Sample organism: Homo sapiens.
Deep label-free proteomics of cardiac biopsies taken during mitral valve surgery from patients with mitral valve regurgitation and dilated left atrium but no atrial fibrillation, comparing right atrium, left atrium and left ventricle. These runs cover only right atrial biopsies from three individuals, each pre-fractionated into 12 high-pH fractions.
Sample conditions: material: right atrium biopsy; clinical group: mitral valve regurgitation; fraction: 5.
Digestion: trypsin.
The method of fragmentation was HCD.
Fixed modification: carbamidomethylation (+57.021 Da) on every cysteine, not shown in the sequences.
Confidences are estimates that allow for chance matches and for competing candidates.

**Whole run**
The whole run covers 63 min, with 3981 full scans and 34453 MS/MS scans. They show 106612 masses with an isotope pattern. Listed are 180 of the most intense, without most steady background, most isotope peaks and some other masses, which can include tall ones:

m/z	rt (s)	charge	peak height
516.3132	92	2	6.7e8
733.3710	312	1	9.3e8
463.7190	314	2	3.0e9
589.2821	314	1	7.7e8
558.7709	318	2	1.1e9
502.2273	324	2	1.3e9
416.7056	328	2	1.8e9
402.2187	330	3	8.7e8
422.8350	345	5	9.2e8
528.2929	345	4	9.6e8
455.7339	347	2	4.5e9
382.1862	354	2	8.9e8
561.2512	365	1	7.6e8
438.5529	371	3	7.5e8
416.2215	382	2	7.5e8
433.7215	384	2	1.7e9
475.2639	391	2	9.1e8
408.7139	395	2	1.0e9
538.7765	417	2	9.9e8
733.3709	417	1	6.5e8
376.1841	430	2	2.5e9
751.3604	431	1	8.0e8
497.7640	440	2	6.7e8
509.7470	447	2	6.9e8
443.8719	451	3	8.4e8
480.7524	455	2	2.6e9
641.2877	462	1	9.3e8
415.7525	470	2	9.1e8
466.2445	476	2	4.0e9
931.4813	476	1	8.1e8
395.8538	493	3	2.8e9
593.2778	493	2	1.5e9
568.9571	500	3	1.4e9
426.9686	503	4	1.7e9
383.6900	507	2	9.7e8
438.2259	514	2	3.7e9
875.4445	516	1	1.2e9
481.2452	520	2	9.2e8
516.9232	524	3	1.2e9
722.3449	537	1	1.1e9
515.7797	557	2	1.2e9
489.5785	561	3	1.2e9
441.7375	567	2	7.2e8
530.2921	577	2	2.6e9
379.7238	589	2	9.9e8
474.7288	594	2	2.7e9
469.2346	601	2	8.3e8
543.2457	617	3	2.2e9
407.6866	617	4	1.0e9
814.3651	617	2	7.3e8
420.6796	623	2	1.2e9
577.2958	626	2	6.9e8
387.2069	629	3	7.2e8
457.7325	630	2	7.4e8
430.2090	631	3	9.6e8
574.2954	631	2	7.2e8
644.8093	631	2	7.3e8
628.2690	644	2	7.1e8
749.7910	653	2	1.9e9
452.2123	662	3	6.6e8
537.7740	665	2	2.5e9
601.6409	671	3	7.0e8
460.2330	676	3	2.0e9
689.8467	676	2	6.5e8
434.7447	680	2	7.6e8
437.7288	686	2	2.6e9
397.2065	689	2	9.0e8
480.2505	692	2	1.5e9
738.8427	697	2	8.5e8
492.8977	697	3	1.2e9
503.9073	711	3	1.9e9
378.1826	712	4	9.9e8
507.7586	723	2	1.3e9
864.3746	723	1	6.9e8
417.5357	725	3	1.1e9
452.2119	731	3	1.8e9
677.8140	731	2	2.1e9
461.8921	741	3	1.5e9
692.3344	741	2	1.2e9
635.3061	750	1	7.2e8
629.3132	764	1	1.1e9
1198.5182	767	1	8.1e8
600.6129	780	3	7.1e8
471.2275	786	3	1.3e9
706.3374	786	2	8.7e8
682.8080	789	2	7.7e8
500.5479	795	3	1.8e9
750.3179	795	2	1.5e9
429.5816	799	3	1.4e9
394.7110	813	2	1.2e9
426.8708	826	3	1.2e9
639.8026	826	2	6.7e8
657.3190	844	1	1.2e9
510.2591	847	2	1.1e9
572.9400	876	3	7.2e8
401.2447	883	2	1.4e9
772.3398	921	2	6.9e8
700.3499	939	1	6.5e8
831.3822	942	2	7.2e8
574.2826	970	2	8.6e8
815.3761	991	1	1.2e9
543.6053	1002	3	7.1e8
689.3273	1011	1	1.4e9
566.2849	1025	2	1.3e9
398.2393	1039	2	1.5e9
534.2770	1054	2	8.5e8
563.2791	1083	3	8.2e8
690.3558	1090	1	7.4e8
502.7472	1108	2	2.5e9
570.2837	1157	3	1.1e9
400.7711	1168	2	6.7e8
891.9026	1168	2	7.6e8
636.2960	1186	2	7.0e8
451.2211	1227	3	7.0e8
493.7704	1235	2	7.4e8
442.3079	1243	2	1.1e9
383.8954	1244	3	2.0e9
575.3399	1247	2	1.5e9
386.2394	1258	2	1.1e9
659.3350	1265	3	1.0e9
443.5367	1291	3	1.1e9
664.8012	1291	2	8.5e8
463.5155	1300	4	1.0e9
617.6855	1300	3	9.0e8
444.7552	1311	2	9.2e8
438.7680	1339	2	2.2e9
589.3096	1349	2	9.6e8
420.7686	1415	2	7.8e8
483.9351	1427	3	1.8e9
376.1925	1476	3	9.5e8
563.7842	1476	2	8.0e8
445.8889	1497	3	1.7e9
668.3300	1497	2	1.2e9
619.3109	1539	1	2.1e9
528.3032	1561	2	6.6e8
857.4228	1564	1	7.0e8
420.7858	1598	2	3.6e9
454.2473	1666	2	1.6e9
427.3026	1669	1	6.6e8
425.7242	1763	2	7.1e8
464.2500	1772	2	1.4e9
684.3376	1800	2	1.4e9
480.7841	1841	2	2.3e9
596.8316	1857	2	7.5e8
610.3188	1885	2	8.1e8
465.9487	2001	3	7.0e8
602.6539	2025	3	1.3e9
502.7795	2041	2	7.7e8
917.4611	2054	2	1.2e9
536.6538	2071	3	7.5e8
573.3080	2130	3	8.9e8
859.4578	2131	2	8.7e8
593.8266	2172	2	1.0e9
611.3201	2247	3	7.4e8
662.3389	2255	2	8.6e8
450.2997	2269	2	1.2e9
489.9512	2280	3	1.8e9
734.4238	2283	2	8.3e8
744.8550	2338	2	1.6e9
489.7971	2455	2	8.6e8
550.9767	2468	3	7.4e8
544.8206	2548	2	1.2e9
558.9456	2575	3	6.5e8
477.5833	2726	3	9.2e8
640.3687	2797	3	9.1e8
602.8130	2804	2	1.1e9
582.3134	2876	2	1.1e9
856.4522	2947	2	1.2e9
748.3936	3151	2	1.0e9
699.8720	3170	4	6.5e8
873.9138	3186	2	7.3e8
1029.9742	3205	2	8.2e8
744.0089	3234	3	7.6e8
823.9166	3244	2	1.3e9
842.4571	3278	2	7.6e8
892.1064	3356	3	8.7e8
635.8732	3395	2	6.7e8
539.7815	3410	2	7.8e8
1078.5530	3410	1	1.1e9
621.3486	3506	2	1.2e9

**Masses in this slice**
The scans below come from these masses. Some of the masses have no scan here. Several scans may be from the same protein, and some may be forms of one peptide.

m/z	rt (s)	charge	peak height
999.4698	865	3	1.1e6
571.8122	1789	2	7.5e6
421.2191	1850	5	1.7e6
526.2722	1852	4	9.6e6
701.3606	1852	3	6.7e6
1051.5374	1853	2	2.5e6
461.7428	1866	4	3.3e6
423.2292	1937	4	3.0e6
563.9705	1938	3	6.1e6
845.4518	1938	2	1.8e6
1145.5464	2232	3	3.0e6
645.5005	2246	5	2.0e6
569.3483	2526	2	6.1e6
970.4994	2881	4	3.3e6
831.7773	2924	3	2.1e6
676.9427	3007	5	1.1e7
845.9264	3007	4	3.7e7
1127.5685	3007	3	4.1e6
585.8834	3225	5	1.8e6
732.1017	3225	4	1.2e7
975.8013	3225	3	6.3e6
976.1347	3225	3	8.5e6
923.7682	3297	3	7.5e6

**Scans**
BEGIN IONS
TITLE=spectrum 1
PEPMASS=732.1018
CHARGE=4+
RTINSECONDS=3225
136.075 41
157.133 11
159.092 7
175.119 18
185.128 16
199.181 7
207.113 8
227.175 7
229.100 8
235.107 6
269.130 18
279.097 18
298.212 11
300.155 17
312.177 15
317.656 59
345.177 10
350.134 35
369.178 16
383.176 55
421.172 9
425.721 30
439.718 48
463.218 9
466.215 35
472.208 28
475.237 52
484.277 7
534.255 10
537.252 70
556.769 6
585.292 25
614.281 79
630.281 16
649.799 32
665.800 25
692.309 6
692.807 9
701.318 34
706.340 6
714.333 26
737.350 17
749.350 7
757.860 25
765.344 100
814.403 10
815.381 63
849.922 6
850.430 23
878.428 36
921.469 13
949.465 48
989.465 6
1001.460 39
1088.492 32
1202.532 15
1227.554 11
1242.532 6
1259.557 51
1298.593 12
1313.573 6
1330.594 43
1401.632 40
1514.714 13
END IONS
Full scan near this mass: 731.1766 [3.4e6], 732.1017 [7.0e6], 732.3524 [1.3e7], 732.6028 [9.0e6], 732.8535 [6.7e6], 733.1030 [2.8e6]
Proposed peptide: RGHDAPMIAYDALLAAGNSWTELCHR
Conf.: 0.99
Next best: none close
From: Inactive ADP-ribosyltransferase ARH2 (ADPRHL1, Q8NDY3)
What each peak is: y1 at 175.119, y2 at 312.177, y3 at 472.208, y4 at 585.292, y5 at 714.333, y6 at 815.381, y7 at 1001.460, y8 at 1088.492, y9 at 1202.532, y10 at 1259.557, y10++ at 630.281, y11 at 1330.594, y11++ at 665.800, y12 at 1401.632, y12++ at 701.318, y13 at 1514.714, y13++ at 757.860, y14++ at 814.403, y15++ at 849.922, b4 at 466.215, b5 at 537.252, b5++ at 269.130, b6++ at 317.656, b7 at 765.344, b7++ at 383.176, b8 at 878.428, b8++ at 439.718, b9 at 949.465, b9++ at 475.237, b10++ at 556.769, b11 at 1227.554, b11++ at 614.281, b12 at 1298.593, b12++ at 649.799, b13++ at 706.340, y10-NH3 at 1242.532, y11-NH3 at 1313.573, y12-H2O++ at 692.309, y12-NH3++ at 692.807, y13-NH3++ at 749.350, a7 at 737.350, a8 at 850.430, a9 at 921.469, IA-CO internal at 157.133, IA internal at 185.128, LL-CO internal at 199.181, AY-CO internal at 207.113, LL internal at 227.175, PM internal at 229.100, AY internal at 235.107, YD internal at 279.097, ALL internal at 298.212, DAL internal at 300.155, AYD internal at 350.134, AYDA internal at 421.172, IAYD internal at 463.218, immonium Y at 136.075, immonium W at 159.092

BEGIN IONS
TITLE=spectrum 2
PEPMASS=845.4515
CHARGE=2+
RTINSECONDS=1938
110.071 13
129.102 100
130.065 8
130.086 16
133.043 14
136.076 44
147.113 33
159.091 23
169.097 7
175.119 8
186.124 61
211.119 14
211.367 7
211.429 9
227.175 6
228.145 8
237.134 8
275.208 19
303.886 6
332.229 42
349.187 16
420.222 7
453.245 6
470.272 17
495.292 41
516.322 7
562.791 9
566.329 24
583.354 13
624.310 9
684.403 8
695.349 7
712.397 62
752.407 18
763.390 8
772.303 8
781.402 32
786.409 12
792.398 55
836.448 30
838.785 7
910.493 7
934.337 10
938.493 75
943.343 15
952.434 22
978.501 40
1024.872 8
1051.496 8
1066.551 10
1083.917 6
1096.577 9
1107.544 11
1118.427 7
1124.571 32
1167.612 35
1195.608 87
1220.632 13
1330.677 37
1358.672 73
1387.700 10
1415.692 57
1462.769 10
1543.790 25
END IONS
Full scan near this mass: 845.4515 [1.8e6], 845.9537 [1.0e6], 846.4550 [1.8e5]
Proposed peptide: ARLEIEPEWAYGKK
Conf.: 0.99
Next best: none close
From: Peptidyl-prolyl cis-trans isomerase FKBP3 (FKBP3, Q00688)
What each peak is: y1 at 147.113, y2 at 275.208, y3 at 332.229, y4 at 495.292, y5 at 566.329, y6 at 752.407, y8 at 978.501, y9 at 1107.544, y10 at 1220.632, b2 at 228.145, b4 at 470.272, b5 at 583.354, b6 at 712.397, b8 at 938.493, b9 at 1124.571, b9++ at 562.791, b10 at 1195.608, b11 at 1358.672, b12 at 1415.692, b13 at 1543.790, y1-H2O at 129.102, y1-NH3 at 130.086, b2-NH3 at 211.119, b4-NH3 at 453.245, b13-H2O++ at 763.390, a6 at 684.403, a8 at 910.493, a9 at 1096.577, a10 at 1167.612, a11 at 1330.677, a12 at 1387.700, precursor-H2O++ at 836.448, GK internal at 186.124, YGK internal at 349.187, AYGK internal at 420.222, immonium Y at 136.076, immonium W at 159.091

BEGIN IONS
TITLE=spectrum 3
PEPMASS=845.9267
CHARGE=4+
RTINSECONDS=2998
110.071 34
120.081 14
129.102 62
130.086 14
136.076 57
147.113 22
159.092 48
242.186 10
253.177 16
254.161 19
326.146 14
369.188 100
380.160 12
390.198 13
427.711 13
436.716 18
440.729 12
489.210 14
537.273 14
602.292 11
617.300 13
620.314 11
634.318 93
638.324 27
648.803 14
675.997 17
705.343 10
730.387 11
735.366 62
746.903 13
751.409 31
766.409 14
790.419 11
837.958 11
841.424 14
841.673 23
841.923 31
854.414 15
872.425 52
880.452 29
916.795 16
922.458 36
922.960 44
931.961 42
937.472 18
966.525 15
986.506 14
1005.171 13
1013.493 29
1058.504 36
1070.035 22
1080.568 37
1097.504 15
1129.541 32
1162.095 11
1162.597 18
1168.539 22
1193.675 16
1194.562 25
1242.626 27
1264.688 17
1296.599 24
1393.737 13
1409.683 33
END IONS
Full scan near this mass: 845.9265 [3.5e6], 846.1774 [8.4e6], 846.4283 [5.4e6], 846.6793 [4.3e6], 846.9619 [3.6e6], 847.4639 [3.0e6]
Proposed peptide: RPDPATIEGCAQLKPNNYLLAWHTPFNEK
Conf.: 0.99
Next best: none close
From: Inactive ADP-ribosyltransferase ARH2 (ADPRHL1, Q8NDY3)
What each peak is: y1 at 147.113, y3 at 390.198, y5 at 634.318, y6 at 735.366, y7 at 872.425, y7++ at 436.716, y8 at 1058.504, y9 at 1129.541, y10 at 1242.626, y15++ at 922.458, y16++ at 986.506, b2 at 254.161, b3 at 369.188, b5 at 537.273, b6 at 638.324, b7 at 751.409, b8 at 880.452, b8++ at 440.729, b9 at 937.472, b10 at 1097.504, b11 at 1168.539, b12 at 1296.599, b12++ at 648.803, b13 at 1409.683, b13++ at 705.343, b17++ at 931.961, b18++ at 1013.493, b18+++ at 675.997, b19++ at 1070.035, b21++ at 1162.095, y1-H2O at 129.102, y1-NH3 at 130.086, y7-H2O at 854.414, y7-H2O++ at 427.711, b6-H2O at 620.314, b17-H2O++ at 922.960, precursor-H2O++++ at 841.424, precursor-NH3++++ at 841.673, LK internal at 242.186, PNN internal at 326.146, PNNY internal at 489.210, PNNYL internal at 602.292, immonium H at 110.071, immonium F at 120.081, immonium Y at 136.076, immonium W at 159.092, precursor-NH3++++ isotope at 841.923, b21++ isotope at 1162.597

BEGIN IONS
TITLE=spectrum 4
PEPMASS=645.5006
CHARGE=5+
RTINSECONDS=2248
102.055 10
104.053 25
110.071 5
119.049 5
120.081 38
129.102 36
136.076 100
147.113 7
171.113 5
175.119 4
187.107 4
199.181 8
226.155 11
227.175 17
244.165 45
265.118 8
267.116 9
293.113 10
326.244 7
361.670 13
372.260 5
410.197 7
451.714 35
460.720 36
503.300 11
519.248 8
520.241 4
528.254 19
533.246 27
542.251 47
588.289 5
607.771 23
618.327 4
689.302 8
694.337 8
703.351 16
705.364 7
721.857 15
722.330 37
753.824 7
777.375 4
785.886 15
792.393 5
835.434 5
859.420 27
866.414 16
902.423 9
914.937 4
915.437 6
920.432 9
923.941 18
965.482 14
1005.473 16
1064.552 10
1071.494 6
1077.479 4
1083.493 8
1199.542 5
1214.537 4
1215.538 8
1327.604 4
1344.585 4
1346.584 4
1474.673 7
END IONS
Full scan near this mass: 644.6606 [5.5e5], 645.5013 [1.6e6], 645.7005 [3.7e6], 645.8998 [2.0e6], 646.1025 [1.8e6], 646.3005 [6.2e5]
Proposed peptide: NHRDAGAPTYMYEFQYRPSFSSDMKPK
Conf.: 0.99
Next best: none close
From: Liver carboxylesterase 1 (CES1, P23141)
What each peak is: y1 at 147.113, y2 at 244.165, y3 at 372.260, y4 at 503.300, y5 at 618.327, y6 at 705.364, y7 at 792.393, y12++ at 721.857, y13++ at 785.886, y14++ at 859.420, y15++ at 923.941, y16++ at 1005.473, b7 at 722.330, b7++ at 361.670, b8++ at 410.197, b9 at 920.432, b9++ at 460.720, b10 at 1083.493, b10++ at 542.251, b11 at 1214.537, b11++ at 607.771, b12++ at 689.302, b13++ at 753.824, y1-H2O at 129.102, y2-H2O at 226.155, y13-NH3++ at 777.375, y15-H2O++ at 914.937, y15-NH3++ at 915.437, b9-H2O at 902.423, b9-H2O++ at 451.714, b10-H2O++ at 533.246, a7 at 694.337, TY internal at 265.118, YE internal at 293.113, immonium E at 102.055, immonium M at 104.053, immonium H at 110.071, immonium F at 120.081, immonium Y at 136.076

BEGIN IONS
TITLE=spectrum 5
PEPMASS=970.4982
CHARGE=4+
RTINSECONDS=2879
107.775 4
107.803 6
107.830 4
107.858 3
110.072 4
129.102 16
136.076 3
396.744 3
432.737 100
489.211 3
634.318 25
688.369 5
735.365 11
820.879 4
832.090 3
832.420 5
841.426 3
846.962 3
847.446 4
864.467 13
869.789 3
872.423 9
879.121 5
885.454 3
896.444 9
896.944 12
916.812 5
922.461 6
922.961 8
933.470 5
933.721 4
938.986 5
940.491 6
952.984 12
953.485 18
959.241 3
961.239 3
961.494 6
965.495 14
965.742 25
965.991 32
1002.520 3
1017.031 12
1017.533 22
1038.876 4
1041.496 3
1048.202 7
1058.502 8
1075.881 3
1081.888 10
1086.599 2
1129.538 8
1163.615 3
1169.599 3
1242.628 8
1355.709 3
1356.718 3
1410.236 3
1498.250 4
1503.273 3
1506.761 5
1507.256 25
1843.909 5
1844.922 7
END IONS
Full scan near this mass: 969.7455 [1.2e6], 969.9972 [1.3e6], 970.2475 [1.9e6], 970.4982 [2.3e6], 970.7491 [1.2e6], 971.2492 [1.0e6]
Proposed peptide: LPERRPDPATIEGCAQLKPNNYLLAWHTPFNEK picked at isotope +3
Conf.: 0.90
Next best: none close
From: Inactive ADP-ribosyltransferase ARH2 (ADPRHL1, Q8NDY3)
What each peak is: y5 at 634.318, y6 at 735.365, y7 at 872.423, y8 at 1058.502, y9 at 1129.538, y10 at 1242.628, y11 at 1355.709, y15 at 1843.909, y15++ at 922.461, y26++ at 1506.761, b7 at 864.467, b7++ at 432.737, b12++ at 688.369, b15++ at 832.420, b16++ at 896.444, b17++ at 952.984, b18++ at 1017.031, y1-H2O at 129.102, y26-NH3++ at 1498.250, b7-NH3 at 847.446, precursor-NH3++++ at 965.495, PNNY internal at 489.211, immonium H at 110.072, immonium Y at 136.076, b16++ isotope at 896.944, y15++ isotope at 922.961, b17++ isotope at 953.485, precursor-NH3++++ isotope at 965.742, precursor-NH3++++ 2nd isotope at 965.991, b18++ isotope at 1017.533, y11 isotope at 1356.718, y26++ isotope at 1507.256, y15 isotope at 1844.922

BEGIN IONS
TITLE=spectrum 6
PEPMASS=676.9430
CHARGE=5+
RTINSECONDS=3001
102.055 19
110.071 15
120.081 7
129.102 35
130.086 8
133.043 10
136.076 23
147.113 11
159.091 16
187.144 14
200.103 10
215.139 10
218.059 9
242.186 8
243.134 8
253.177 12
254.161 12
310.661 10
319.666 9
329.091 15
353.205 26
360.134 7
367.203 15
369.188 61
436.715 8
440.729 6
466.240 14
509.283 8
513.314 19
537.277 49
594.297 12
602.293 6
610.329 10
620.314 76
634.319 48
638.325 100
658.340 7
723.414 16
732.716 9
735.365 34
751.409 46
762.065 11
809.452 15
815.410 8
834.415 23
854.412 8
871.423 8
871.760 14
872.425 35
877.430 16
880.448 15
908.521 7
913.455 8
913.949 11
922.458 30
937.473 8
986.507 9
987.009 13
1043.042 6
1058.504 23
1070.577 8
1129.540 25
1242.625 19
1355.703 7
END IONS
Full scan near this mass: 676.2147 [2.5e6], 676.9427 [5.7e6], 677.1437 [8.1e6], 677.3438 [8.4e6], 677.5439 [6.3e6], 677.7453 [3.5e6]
The same neutral mass as scan 3, in a different charge state and at about the same time. Shared peaks include scan 3's y6, y7, y7++, y8, y9, y10, y15++ and y16++.
Proposed peptide: RPDPATIEGCAQLKPNNYLLAWHTPFNEK
Conf.: 0.99
Next best: none close
From: Inactive ADP-ribosyltransferase ARH2 (ADPRHL1, Q8NDY3)
What each peak is: y1 at 147.113, y5 at 634.319, y6 at 735.365, y7 at 872.425, y7++ at 436.715, y8 at 1058.504, y9 at 1129.540, y10 at 1242.625, y11 at 1355.703, y15++ at 922.458, y16++ at 986.507, y17++ at 1043.042, y19+++ at 762.065, y20+++ at 815.410, y21+++ at 834.415, y22+++ at 877.430, b2 at 254.161, b3 at 369.188, b4 at 466.240, b5 at 537.277, b6 at 638.325, b6++ at 319.666, b7 at 751.409, b8 at 880.448, b8++ at 440.729, b9 at 937.473, y1-H2O at 129.102, y1-NH3 at 130.086, y7-H2O at 854.412, y15-H2O++ at 913.455, y15-NH3++ at 913.949, b6-H2O at 620.314, b6-H2O++ at 310.661, b7-H2O++ at 367.203, a5 at 509.283, a6 at 610.329, a7 at 723.414, TI-CO internal at 187.144, AQ internal at 200.103, TI internal at 215.139, GC internal at 218.059, LK internal at 242.186, IE internal at 243.134, CAQ internal at 360.134, PNNYL internal at 602.293, immonium E at 102.055, immonium H at 110.071, immonium F at 120.081, immonium C(cam) at 133.043, immonium Y at 136.076, immonium W at 159.091, y16++ isotope at 987.009

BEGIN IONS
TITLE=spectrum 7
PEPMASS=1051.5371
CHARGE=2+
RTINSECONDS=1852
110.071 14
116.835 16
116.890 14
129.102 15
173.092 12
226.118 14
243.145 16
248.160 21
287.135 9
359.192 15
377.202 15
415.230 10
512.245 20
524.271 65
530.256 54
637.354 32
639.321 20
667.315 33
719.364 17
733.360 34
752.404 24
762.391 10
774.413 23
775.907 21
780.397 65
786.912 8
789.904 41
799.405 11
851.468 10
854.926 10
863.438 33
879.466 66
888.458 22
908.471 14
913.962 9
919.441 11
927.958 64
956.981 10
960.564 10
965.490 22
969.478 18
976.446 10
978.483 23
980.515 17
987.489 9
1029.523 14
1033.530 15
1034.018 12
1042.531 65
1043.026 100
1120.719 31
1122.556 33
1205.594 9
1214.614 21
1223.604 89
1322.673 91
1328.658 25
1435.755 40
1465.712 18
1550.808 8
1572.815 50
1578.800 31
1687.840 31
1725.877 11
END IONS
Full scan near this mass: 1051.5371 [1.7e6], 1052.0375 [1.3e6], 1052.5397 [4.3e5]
Proposed peptide: TANKDHLVTAYNHLFETK
Conf.: 0.99
Next best: none close
From: Peptidyl-prolyl cis-trans isomerase FKBP3 (FKBP3, Q00688)
What each peak is: y2 at 248.160, y3 at 377.202, y4 at 524.271, y5 at 637.354, y6 at 774.413, y7 at 888.458, y9 at 1122.556, y10 at 1223.604, y11 at 1322.673, y12 at 1435.755, y13 at 1572.815, y13++ at 786.912, y14 at 1687.840, y15++ at 908.471, y16++ at 965.490, b2 at 173.092, b3 at 287.135, b4 at 415.230, b5 at 530.256, b6 at 667.315, b7 at 780.397, b8 at 879.466, b9 at 980.515, b11 at 1214.614, b12 at 1328.658, b13 at 1465.712, b13++ at 733.360, b14 at 1578.800, b14++ at 789.904, b15 at 1725.877, b15++ at 863.438, b16++ at 927.958, b17++ at 978.483, y1-H2O at 129.102, y3-H2O at 359.192, y10-H2O at 1205.594, y16-NH3++ at 956.981, b5-H2O at 512.245, b7-H2O at 762.391, b15-NH3++ at 854.926, b16-NH3++ at 919.441, b17-H2O++ at 969.478, a6 at 639.321, a7 at 752.404, a8 at 851.468, a14 at 1550.808, precursor-H2O++ at 1042.531, precursor-NH3++ at 1043.026, NK internal at 243.145, immonium H at 110.071

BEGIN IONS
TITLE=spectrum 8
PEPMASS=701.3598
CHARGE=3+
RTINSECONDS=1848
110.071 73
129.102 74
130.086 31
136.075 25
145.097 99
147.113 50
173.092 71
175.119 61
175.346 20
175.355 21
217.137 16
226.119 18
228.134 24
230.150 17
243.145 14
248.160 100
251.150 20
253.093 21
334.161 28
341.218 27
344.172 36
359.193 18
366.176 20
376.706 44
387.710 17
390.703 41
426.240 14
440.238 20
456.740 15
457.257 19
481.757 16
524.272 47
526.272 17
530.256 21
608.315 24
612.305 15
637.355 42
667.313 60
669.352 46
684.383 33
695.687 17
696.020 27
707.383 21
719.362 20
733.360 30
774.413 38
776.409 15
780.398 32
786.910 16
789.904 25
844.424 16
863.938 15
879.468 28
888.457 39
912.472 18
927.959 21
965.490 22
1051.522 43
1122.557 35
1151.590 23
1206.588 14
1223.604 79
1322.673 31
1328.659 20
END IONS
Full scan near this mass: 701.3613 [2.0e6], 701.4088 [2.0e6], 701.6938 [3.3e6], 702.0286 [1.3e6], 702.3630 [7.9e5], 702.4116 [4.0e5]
Same neutral mass as scan 7, in a different charge state and at about the same time. The peaks in common include scan 7's y5, y6, y7, y9, y10, y11, y13++ and y16++.
Proposed peptide: TANKDHLVTAYNHLFETK
Conf.: 0.99
Next best: none close
From: Peptidyl-prolyl cis-trans isomerase FKBP3 (FKBP3, Q00688)
What each peak is: y1 at 147.113, y2 at 248.160, y4 at 524.272, y5 at 637.355, y6 at 774.413, y6++ at 387.710, y7 at 888.457, y8 at 1051.522, y9 at 1122.557, y10 at 1223.604, y10++ at 612.305, y11 at 1322.673, y13++ at 786.910, y14++ at 844.424, y16++ at 965.490, b2 at 173.092, b5 at 530.256, b6 at 667.313, b6++ at 334.161, b7 at 780.398, b7++ at 390.703, b8 at 879.468, b8++ at 440.238, b12 at 1328.659, b13++ at 733.360, b14++ at 789.904, b16++ at 927.959, y1-H2O at 129.102, y1-NH3 at 130.086, y2-H2O at 230.150, y3-H2O at 359.193, y10-NH3 at 1206.588, b9-H2O++ at 481.757, a2 at 145.097, precursor-NH3+++ at 695.687, NK internal at 243.145, HL internal at 251.150, DH internal at 253.093, DHL internal at 366.176, immonium H at 110.071, immonium Y at 136.075, precursor-NH3+++ isotope at 696.020

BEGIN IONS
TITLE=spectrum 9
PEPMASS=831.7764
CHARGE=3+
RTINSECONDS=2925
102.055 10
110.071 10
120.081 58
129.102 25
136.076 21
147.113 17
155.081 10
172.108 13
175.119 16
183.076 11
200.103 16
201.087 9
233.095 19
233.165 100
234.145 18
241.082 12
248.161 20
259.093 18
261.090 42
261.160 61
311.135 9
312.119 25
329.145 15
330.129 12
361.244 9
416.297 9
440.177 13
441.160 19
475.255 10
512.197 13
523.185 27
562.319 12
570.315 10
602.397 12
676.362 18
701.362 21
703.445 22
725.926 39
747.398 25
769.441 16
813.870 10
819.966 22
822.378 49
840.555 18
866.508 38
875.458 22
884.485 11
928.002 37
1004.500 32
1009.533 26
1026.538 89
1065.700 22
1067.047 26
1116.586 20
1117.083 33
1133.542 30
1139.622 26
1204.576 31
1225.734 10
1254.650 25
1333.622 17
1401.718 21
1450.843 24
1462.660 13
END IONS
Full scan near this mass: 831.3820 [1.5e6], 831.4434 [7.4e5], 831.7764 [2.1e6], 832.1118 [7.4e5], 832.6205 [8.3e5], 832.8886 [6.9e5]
Proposed peptide: FIVDYSETSPQCPKPGVILLTK picked at isotope +1
Conf.: 0.90
Next best: none close
What each peak is: y1 at 147.113, y2 at 248.161, y3 at 361.244, y8 at 840.555, y10 at 1065.700, y11 at 1225.734, y13 at 1450.843, y13++ at 725.926, y14++ at 769.441, y15++ at 819.966, y16++ at 884.485, y17++ at 928.002, y18++ at 1009.533, y19++ at 1067.047, y20++ at 1116.586, b2 at 261.160, b4 at 475.255, y1-H2O at 129.102, a2 at 233.165, immonium E at 102.055, immonium F at 120.081, immonium Y at 136.076, y20++ isotope at 1117.083

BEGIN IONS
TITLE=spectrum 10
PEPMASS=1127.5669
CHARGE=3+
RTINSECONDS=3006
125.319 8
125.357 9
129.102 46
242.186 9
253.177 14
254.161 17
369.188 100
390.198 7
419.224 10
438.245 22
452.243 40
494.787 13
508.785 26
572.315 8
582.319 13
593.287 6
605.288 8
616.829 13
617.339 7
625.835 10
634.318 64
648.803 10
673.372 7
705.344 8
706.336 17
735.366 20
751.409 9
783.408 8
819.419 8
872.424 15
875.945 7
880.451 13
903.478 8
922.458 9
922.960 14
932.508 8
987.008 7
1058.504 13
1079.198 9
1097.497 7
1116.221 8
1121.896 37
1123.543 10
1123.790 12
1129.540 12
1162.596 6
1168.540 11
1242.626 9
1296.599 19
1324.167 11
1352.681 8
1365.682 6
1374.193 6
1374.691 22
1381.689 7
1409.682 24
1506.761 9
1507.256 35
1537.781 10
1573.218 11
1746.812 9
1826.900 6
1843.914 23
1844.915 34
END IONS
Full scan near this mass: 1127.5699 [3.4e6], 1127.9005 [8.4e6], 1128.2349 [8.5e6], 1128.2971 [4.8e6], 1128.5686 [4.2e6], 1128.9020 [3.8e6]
The same neutral mass as scan 6, at another charge and at about the same time. Recurring here: scan 6's b8, y5, y6, y7, y8, y9, y10 and y15++.
Proposed peptide: RPDPATIEGCAQLKPNNYLLAWHTPFNEK
Conf.: 0.99
Next best: none close
From: Inactive ADP-ribosyltransferase ARH2 (ADPRHL1, Q8NDY3)
What each peak is: y3 at 390.198, y5 at 634.318, y6 at 735.366, y7 at 872.424, y8 at 1058.504, y9 at 1129.540, y10 at 1242.626, y15 at 1843.914, y15++ at 922.458, y26++ at 1506.761, b2 at 254.161, b3 at 369.188, b7 at 751.409, b8 at 880.451, b10 at 1097.497, b11 at 1168.540, b12 at 1296.599, b12++ at 648.803, b13 at 1409.682, b13++ at 705.344, b14 at 1537.781, b24++ at 1374.193, y1-H2O at 129.102, b17-H2O at 1844.915, b17-H2O++ at 922.960, b24-NH3++ at 1365.682, a13 at 1381.689, precursor-NH3+++ at 1121.896, LK internal at 242.186

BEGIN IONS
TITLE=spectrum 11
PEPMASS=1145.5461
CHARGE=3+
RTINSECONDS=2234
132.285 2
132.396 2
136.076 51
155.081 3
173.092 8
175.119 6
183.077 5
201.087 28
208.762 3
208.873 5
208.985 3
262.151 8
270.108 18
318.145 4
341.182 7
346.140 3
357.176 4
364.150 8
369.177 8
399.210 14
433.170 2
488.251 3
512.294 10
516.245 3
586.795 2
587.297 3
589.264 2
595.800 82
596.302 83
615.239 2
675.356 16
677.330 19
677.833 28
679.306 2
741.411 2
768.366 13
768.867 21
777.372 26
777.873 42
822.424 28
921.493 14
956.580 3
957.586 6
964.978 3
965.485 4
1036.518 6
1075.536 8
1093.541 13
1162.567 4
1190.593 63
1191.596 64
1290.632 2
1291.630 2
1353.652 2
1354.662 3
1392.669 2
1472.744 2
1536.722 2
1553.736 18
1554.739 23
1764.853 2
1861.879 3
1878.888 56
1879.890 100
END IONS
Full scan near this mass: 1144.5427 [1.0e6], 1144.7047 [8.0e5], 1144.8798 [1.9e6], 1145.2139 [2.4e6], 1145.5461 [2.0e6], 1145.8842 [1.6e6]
Proposed peptide: no peptide assigned

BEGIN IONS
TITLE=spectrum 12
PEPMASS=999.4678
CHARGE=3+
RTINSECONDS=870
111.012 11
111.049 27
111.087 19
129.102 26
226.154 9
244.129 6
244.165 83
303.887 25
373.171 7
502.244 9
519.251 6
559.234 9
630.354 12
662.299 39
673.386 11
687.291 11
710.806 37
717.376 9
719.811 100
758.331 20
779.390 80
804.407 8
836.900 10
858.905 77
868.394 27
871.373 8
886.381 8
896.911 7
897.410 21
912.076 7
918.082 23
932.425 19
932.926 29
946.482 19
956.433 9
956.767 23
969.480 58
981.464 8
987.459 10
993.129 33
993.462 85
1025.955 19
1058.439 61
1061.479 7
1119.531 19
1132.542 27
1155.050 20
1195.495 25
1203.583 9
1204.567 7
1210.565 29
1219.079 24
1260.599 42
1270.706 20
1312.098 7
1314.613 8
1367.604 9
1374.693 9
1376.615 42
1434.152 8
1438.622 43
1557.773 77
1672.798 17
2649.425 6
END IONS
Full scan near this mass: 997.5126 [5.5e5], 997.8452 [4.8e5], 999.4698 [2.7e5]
Proposed peptide: KDEELDPM[Oxidation]DPSSYSDAPRGTWSTGLPK picked at isotope +1
Conf.: 0.45
Next best: another sequence or form (prob. 0.55)
From: Polyglutamine-binding protein 1 (PQBP1, O60828), if the peptide is right
What each peak is: y2 at 244.165, y9 at 946.482, y12 at 1270.706, y24++ at 1312.098, y25+++ at 918.082, y26++ at 1434.152, b2 at 244.129, b3 at 373.171, b25++ at 1376.615, y1-H2O at 129.102, y2-H2O at 226.154, y17-NH3++ at 896.911, b25-H2O++ at 1367.604, precursor-H2O+++ at 993.129, precursor-NH3+++ at 993.462, y17-NH3++ isotope at 897.410

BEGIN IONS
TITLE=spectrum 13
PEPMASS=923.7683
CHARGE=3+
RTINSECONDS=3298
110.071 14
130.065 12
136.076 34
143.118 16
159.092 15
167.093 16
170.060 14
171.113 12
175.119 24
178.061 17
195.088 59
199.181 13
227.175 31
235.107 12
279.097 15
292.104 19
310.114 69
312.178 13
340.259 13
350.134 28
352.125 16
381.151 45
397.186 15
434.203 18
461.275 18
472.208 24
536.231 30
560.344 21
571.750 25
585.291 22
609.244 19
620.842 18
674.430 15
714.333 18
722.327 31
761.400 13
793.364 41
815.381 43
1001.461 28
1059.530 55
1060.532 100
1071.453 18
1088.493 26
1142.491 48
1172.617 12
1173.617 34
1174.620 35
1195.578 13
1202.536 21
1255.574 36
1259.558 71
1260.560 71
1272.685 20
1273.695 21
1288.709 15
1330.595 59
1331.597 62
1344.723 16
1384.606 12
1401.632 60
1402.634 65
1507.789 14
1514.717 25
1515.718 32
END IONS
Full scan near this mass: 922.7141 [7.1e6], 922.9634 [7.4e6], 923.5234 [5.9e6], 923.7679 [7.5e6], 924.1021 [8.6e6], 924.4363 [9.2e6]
Relative to scan 1, this peptide measures about 156.10 Da lighter. Shared peaks include scan 1's y6, y7, y8, y9, y10, y11, y12 and y13. Shifted by that mass: that scan's b4 to 310.114 (b3 here), b5 to 381.151 (b4 here), b7 to 609.244 (b6 here), b8 to 722.327 (b7 here), b9 to 793.364 (b8 here).
Proposed peptide: GHDAPMIAYDALLAAGNSWTELCHR
Conf.: 0.99
Next best: none close
From: Inactive ADP-ribosyltransferase ARH2 (ADPRHL1, Q8NDY3)
What each peak is: y1 at 175.119, y2 at 312.178, y3 at 472.208, y4 at 585.291, y5 at 714.333, y6 at 815.381, y7 at 1001.461, y8 at 1088.493, y9 at 1202.536, y10 at 1259.558, y11 at 1330.595, y12 at 1401.632, y13 at 1514.717, b2 at 195.088, b3 at 310.114, b4 at 381.151, b6 at 609.244, b7 at 722.327, b8 at 793.364, b8++ at 397.186, b10 at 1071.453, b10++ at 536.231, b11 at 1142.491, b11++ at 571.750, b12 at 1255.574, y12-NH3 at 1384.606, b3-H2O at 292.104, a2 at 167.093, LL-CO internal at 199.181, LL internal at 227.175, AY internal at 235.107, YD internal at 279.097, AYD internal at 350.134, immonium H at 110.071, immonium Y at 136.076, immonium W at 159.092, y10 isotope at 1260.560, y11 isotope at 1331.597, y12 isotope at 1402.634, y13 isotope at 1515.718

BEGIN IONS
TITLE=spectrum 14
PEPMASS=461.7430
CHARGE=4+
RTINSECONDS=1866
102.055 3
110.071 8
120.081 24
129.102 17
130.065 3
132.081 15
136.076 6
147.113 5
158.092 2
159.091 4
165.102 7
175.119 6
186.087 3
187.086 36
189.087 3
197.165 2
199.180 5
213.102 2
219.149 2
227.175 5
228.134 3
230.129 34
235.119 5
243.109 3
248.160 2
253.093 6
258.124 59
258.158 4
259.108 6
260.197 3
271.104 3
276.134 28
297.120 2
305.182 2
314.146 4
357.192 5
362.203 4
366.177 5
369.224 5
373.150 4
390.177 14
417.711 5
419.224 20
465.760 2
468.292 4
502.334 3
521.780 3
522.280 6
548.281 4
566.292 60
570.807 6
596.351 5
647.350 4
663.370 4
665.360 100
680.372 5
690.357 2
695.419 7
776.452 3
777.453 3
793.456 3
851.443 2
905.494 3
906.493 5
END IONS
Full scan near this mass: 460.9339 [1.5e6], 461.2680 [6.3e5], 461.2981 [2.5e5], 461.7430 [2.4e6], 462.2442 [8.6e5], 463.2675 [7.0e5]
Proposed peptide: DHLVTAYNHLFETKR
Conf.: 0.99
Next best: none close
From: Peptidyl-prolyl cis-trans isomerase FKBP3 (FKBP3, Q00688)
What each peak is: y1 at 175.119, y5 at 680.372, y6 at 793.456, y7++ at 465.760, y11++ at 690.357, b2 at 253.093, b3 at 366.177, b5 at 566.292, y1-NH3 at 158.092, b5-H2O at 548.281, immonium E at 102.055, immonium H at 110.071, immonium F at 120.081, immonium Y at 136.076

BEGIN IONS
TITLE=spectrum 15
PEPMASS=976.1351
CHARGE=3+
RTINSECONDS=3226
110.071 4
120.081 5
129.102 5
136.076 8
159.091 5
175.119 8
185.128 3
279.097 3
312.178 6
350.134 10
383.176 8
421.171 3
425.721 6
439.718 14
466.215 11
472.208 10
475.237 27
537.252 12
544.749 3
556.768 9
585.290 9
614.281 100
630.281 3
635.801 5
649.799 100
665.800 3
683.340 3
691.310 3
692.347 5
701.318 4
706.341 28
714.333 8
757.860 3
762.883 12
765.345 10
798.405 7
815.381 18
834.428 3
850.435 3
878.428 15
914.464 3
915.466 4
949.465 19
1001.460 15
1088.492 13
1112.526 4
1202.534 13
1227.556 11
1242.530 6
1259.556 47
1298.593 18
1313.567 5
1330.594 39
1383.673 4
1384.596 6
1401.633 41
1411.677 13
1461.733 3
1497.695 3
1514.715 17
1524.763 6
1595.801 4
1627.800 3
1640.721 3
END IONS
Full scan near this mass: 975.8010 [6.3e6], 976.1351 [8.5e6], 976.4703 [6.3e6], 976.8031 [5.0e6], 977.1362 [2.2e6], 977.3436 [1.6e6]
Proposed peptide: RGHDAPMIAYDALLAAGNSWTELCHR picked at isotope +1
Conf.: 0.99
Next best: none close
From: Inactive ADP-ribosyltransferase ARH2 (ADPRHL1, Q8NDY3)
What each peak is: y1 at 175.119, y2 at 312.178, y3 at 472.208, y4 at 585.290, y5 at 714.333, y6 at 815.381, y7 at 1001.460, y8 at 1088.492, y8++ at 544.749, y9 at 1202.534, y10 at 1259.556, y10++ at 630.281, y11 at 1330.594, y11++ at 665.800, y12 at 1401.633, y12++ at 701.318, y13 at 1514.715, y13++ at 757.860, y14 at 1627.800, b4 at 466.215, b5 at 537.252, b7 at 765.345, b7++ at 383.176, b8 at 878.428, b8++ at 439.718, b9 at 949.465, b9++ at 475.237, b10 at 1112.526, b10++ at 556.768, b11 at 1227.556, b11++ at 614.281, b12 at 1298.593, b12++ at 649.799, b13 at 1411.677, b13++ at 706.341, b14 at 1524.763, b14++ at 762.883, b15 at 1595.801, b15++ at 798.405, y10-NH3 at 1242.530, y11-NH3 at 1313.567, y12-NH3 at 1384.596, y13-NH3 at 1497.695, a8 at 850.435, a13 at 1383.673, IA internal at 185.128, YD internal at 279.097, AYD internal at 350.134, AYDA internal at 421.171, PMIAYD internal at 691.310, immonium H at 110.071, immonium Y at 136.076, immonium W at 159.091

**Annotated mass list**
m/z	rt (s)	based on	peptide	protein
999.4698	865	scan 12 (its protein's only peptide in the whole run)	KDEELDPM[Oxidation]DPSSYSDAPRGTWSTGLPK picked at isotope +1 (only a guess)	PQBP1, if the peptide is right (rests on one peptide)
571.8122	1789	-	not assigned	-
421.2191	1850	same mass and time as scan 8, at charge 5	TANKDHLVTAYNHLFETK	FKBP3
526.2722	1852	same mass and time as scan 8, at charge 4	TANKDHLVTAYNHLFETK	FKBP3
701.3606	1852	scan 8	TANKDHLVTAYNHLFETK	FKBP3
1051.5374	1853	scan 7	TANKDHLVTAYNHLFETK	FKBP3
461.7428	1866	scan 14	DHLVTAYNHLFETKR	FKBP3
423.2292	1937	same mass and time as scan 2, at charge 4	ARLEIEPEWAYGKK	FKBP3
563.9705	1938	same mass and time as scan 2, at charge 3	ARLEIEPEWAYGKK	FKBP3
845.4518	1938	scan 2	ARLEIEPEWAYGKK	FKBP3
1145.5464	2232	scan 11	not assigned	-
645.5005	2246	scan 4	NHRDAGAPTYMYEFQYRPSFSSDMKPK	CES1
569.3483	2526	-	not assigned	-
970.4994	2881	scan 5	LPERRPDPATIEGCAQLKPNNYLLAWHTPFNEK picked at isotope +3	ADPRHL1
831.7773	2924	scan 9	FIVDYSETSPQCPKPGVILLTK picked at isotope +1	-
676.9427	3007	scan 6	RPDPATIEGCAQLKPNNYLLAWHTPFNEK	ADPRHL1
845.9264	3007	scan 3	RPDPATIEGCAQLKPNNYLLAWHTPFNEK	ADPRHL1
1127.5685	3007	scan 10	RPDPATIEGCAQLKPNNYLLAWHTPFNEK	ADPRHL1
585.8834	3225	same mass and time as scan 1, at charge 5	RGHDAPMIAYDALLAAGNSWTELCHR	ADPRHL1
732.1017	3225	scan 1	RGHDAPMIAYDALLAAGNSWTELCHR	ADPRHL1
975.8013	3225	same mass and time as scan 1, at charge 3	RGHDAPMIAYDALLAAGNSWTELCHR	ADPRHL1
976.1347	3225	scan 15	RGHDAPMIAYDALLAAGNSWTELCHR picked at isotope +1	ADPRHL1
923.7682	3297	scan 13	GHDAPMIAYDALLAAGNSWTELCHR	ADPRHL1

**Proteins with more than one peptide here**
- Scans 1, 3, 5, 6, 10, 13 and 15: 4 peptides of Inactive ADP-ribosyltransferase ARH2 (ADPRHL1, Q8NDY3). These scans cover residues 94-126 and 272-297 of its 354 residues.
- Scans 2, 7, 8 and 14: 3 peptides of Peptidyl-prolyl cis-trans isomerase FKBP3 (FKBP3, Q00688). These scans cover residues 53-71 and 188-201 of its 224 residues.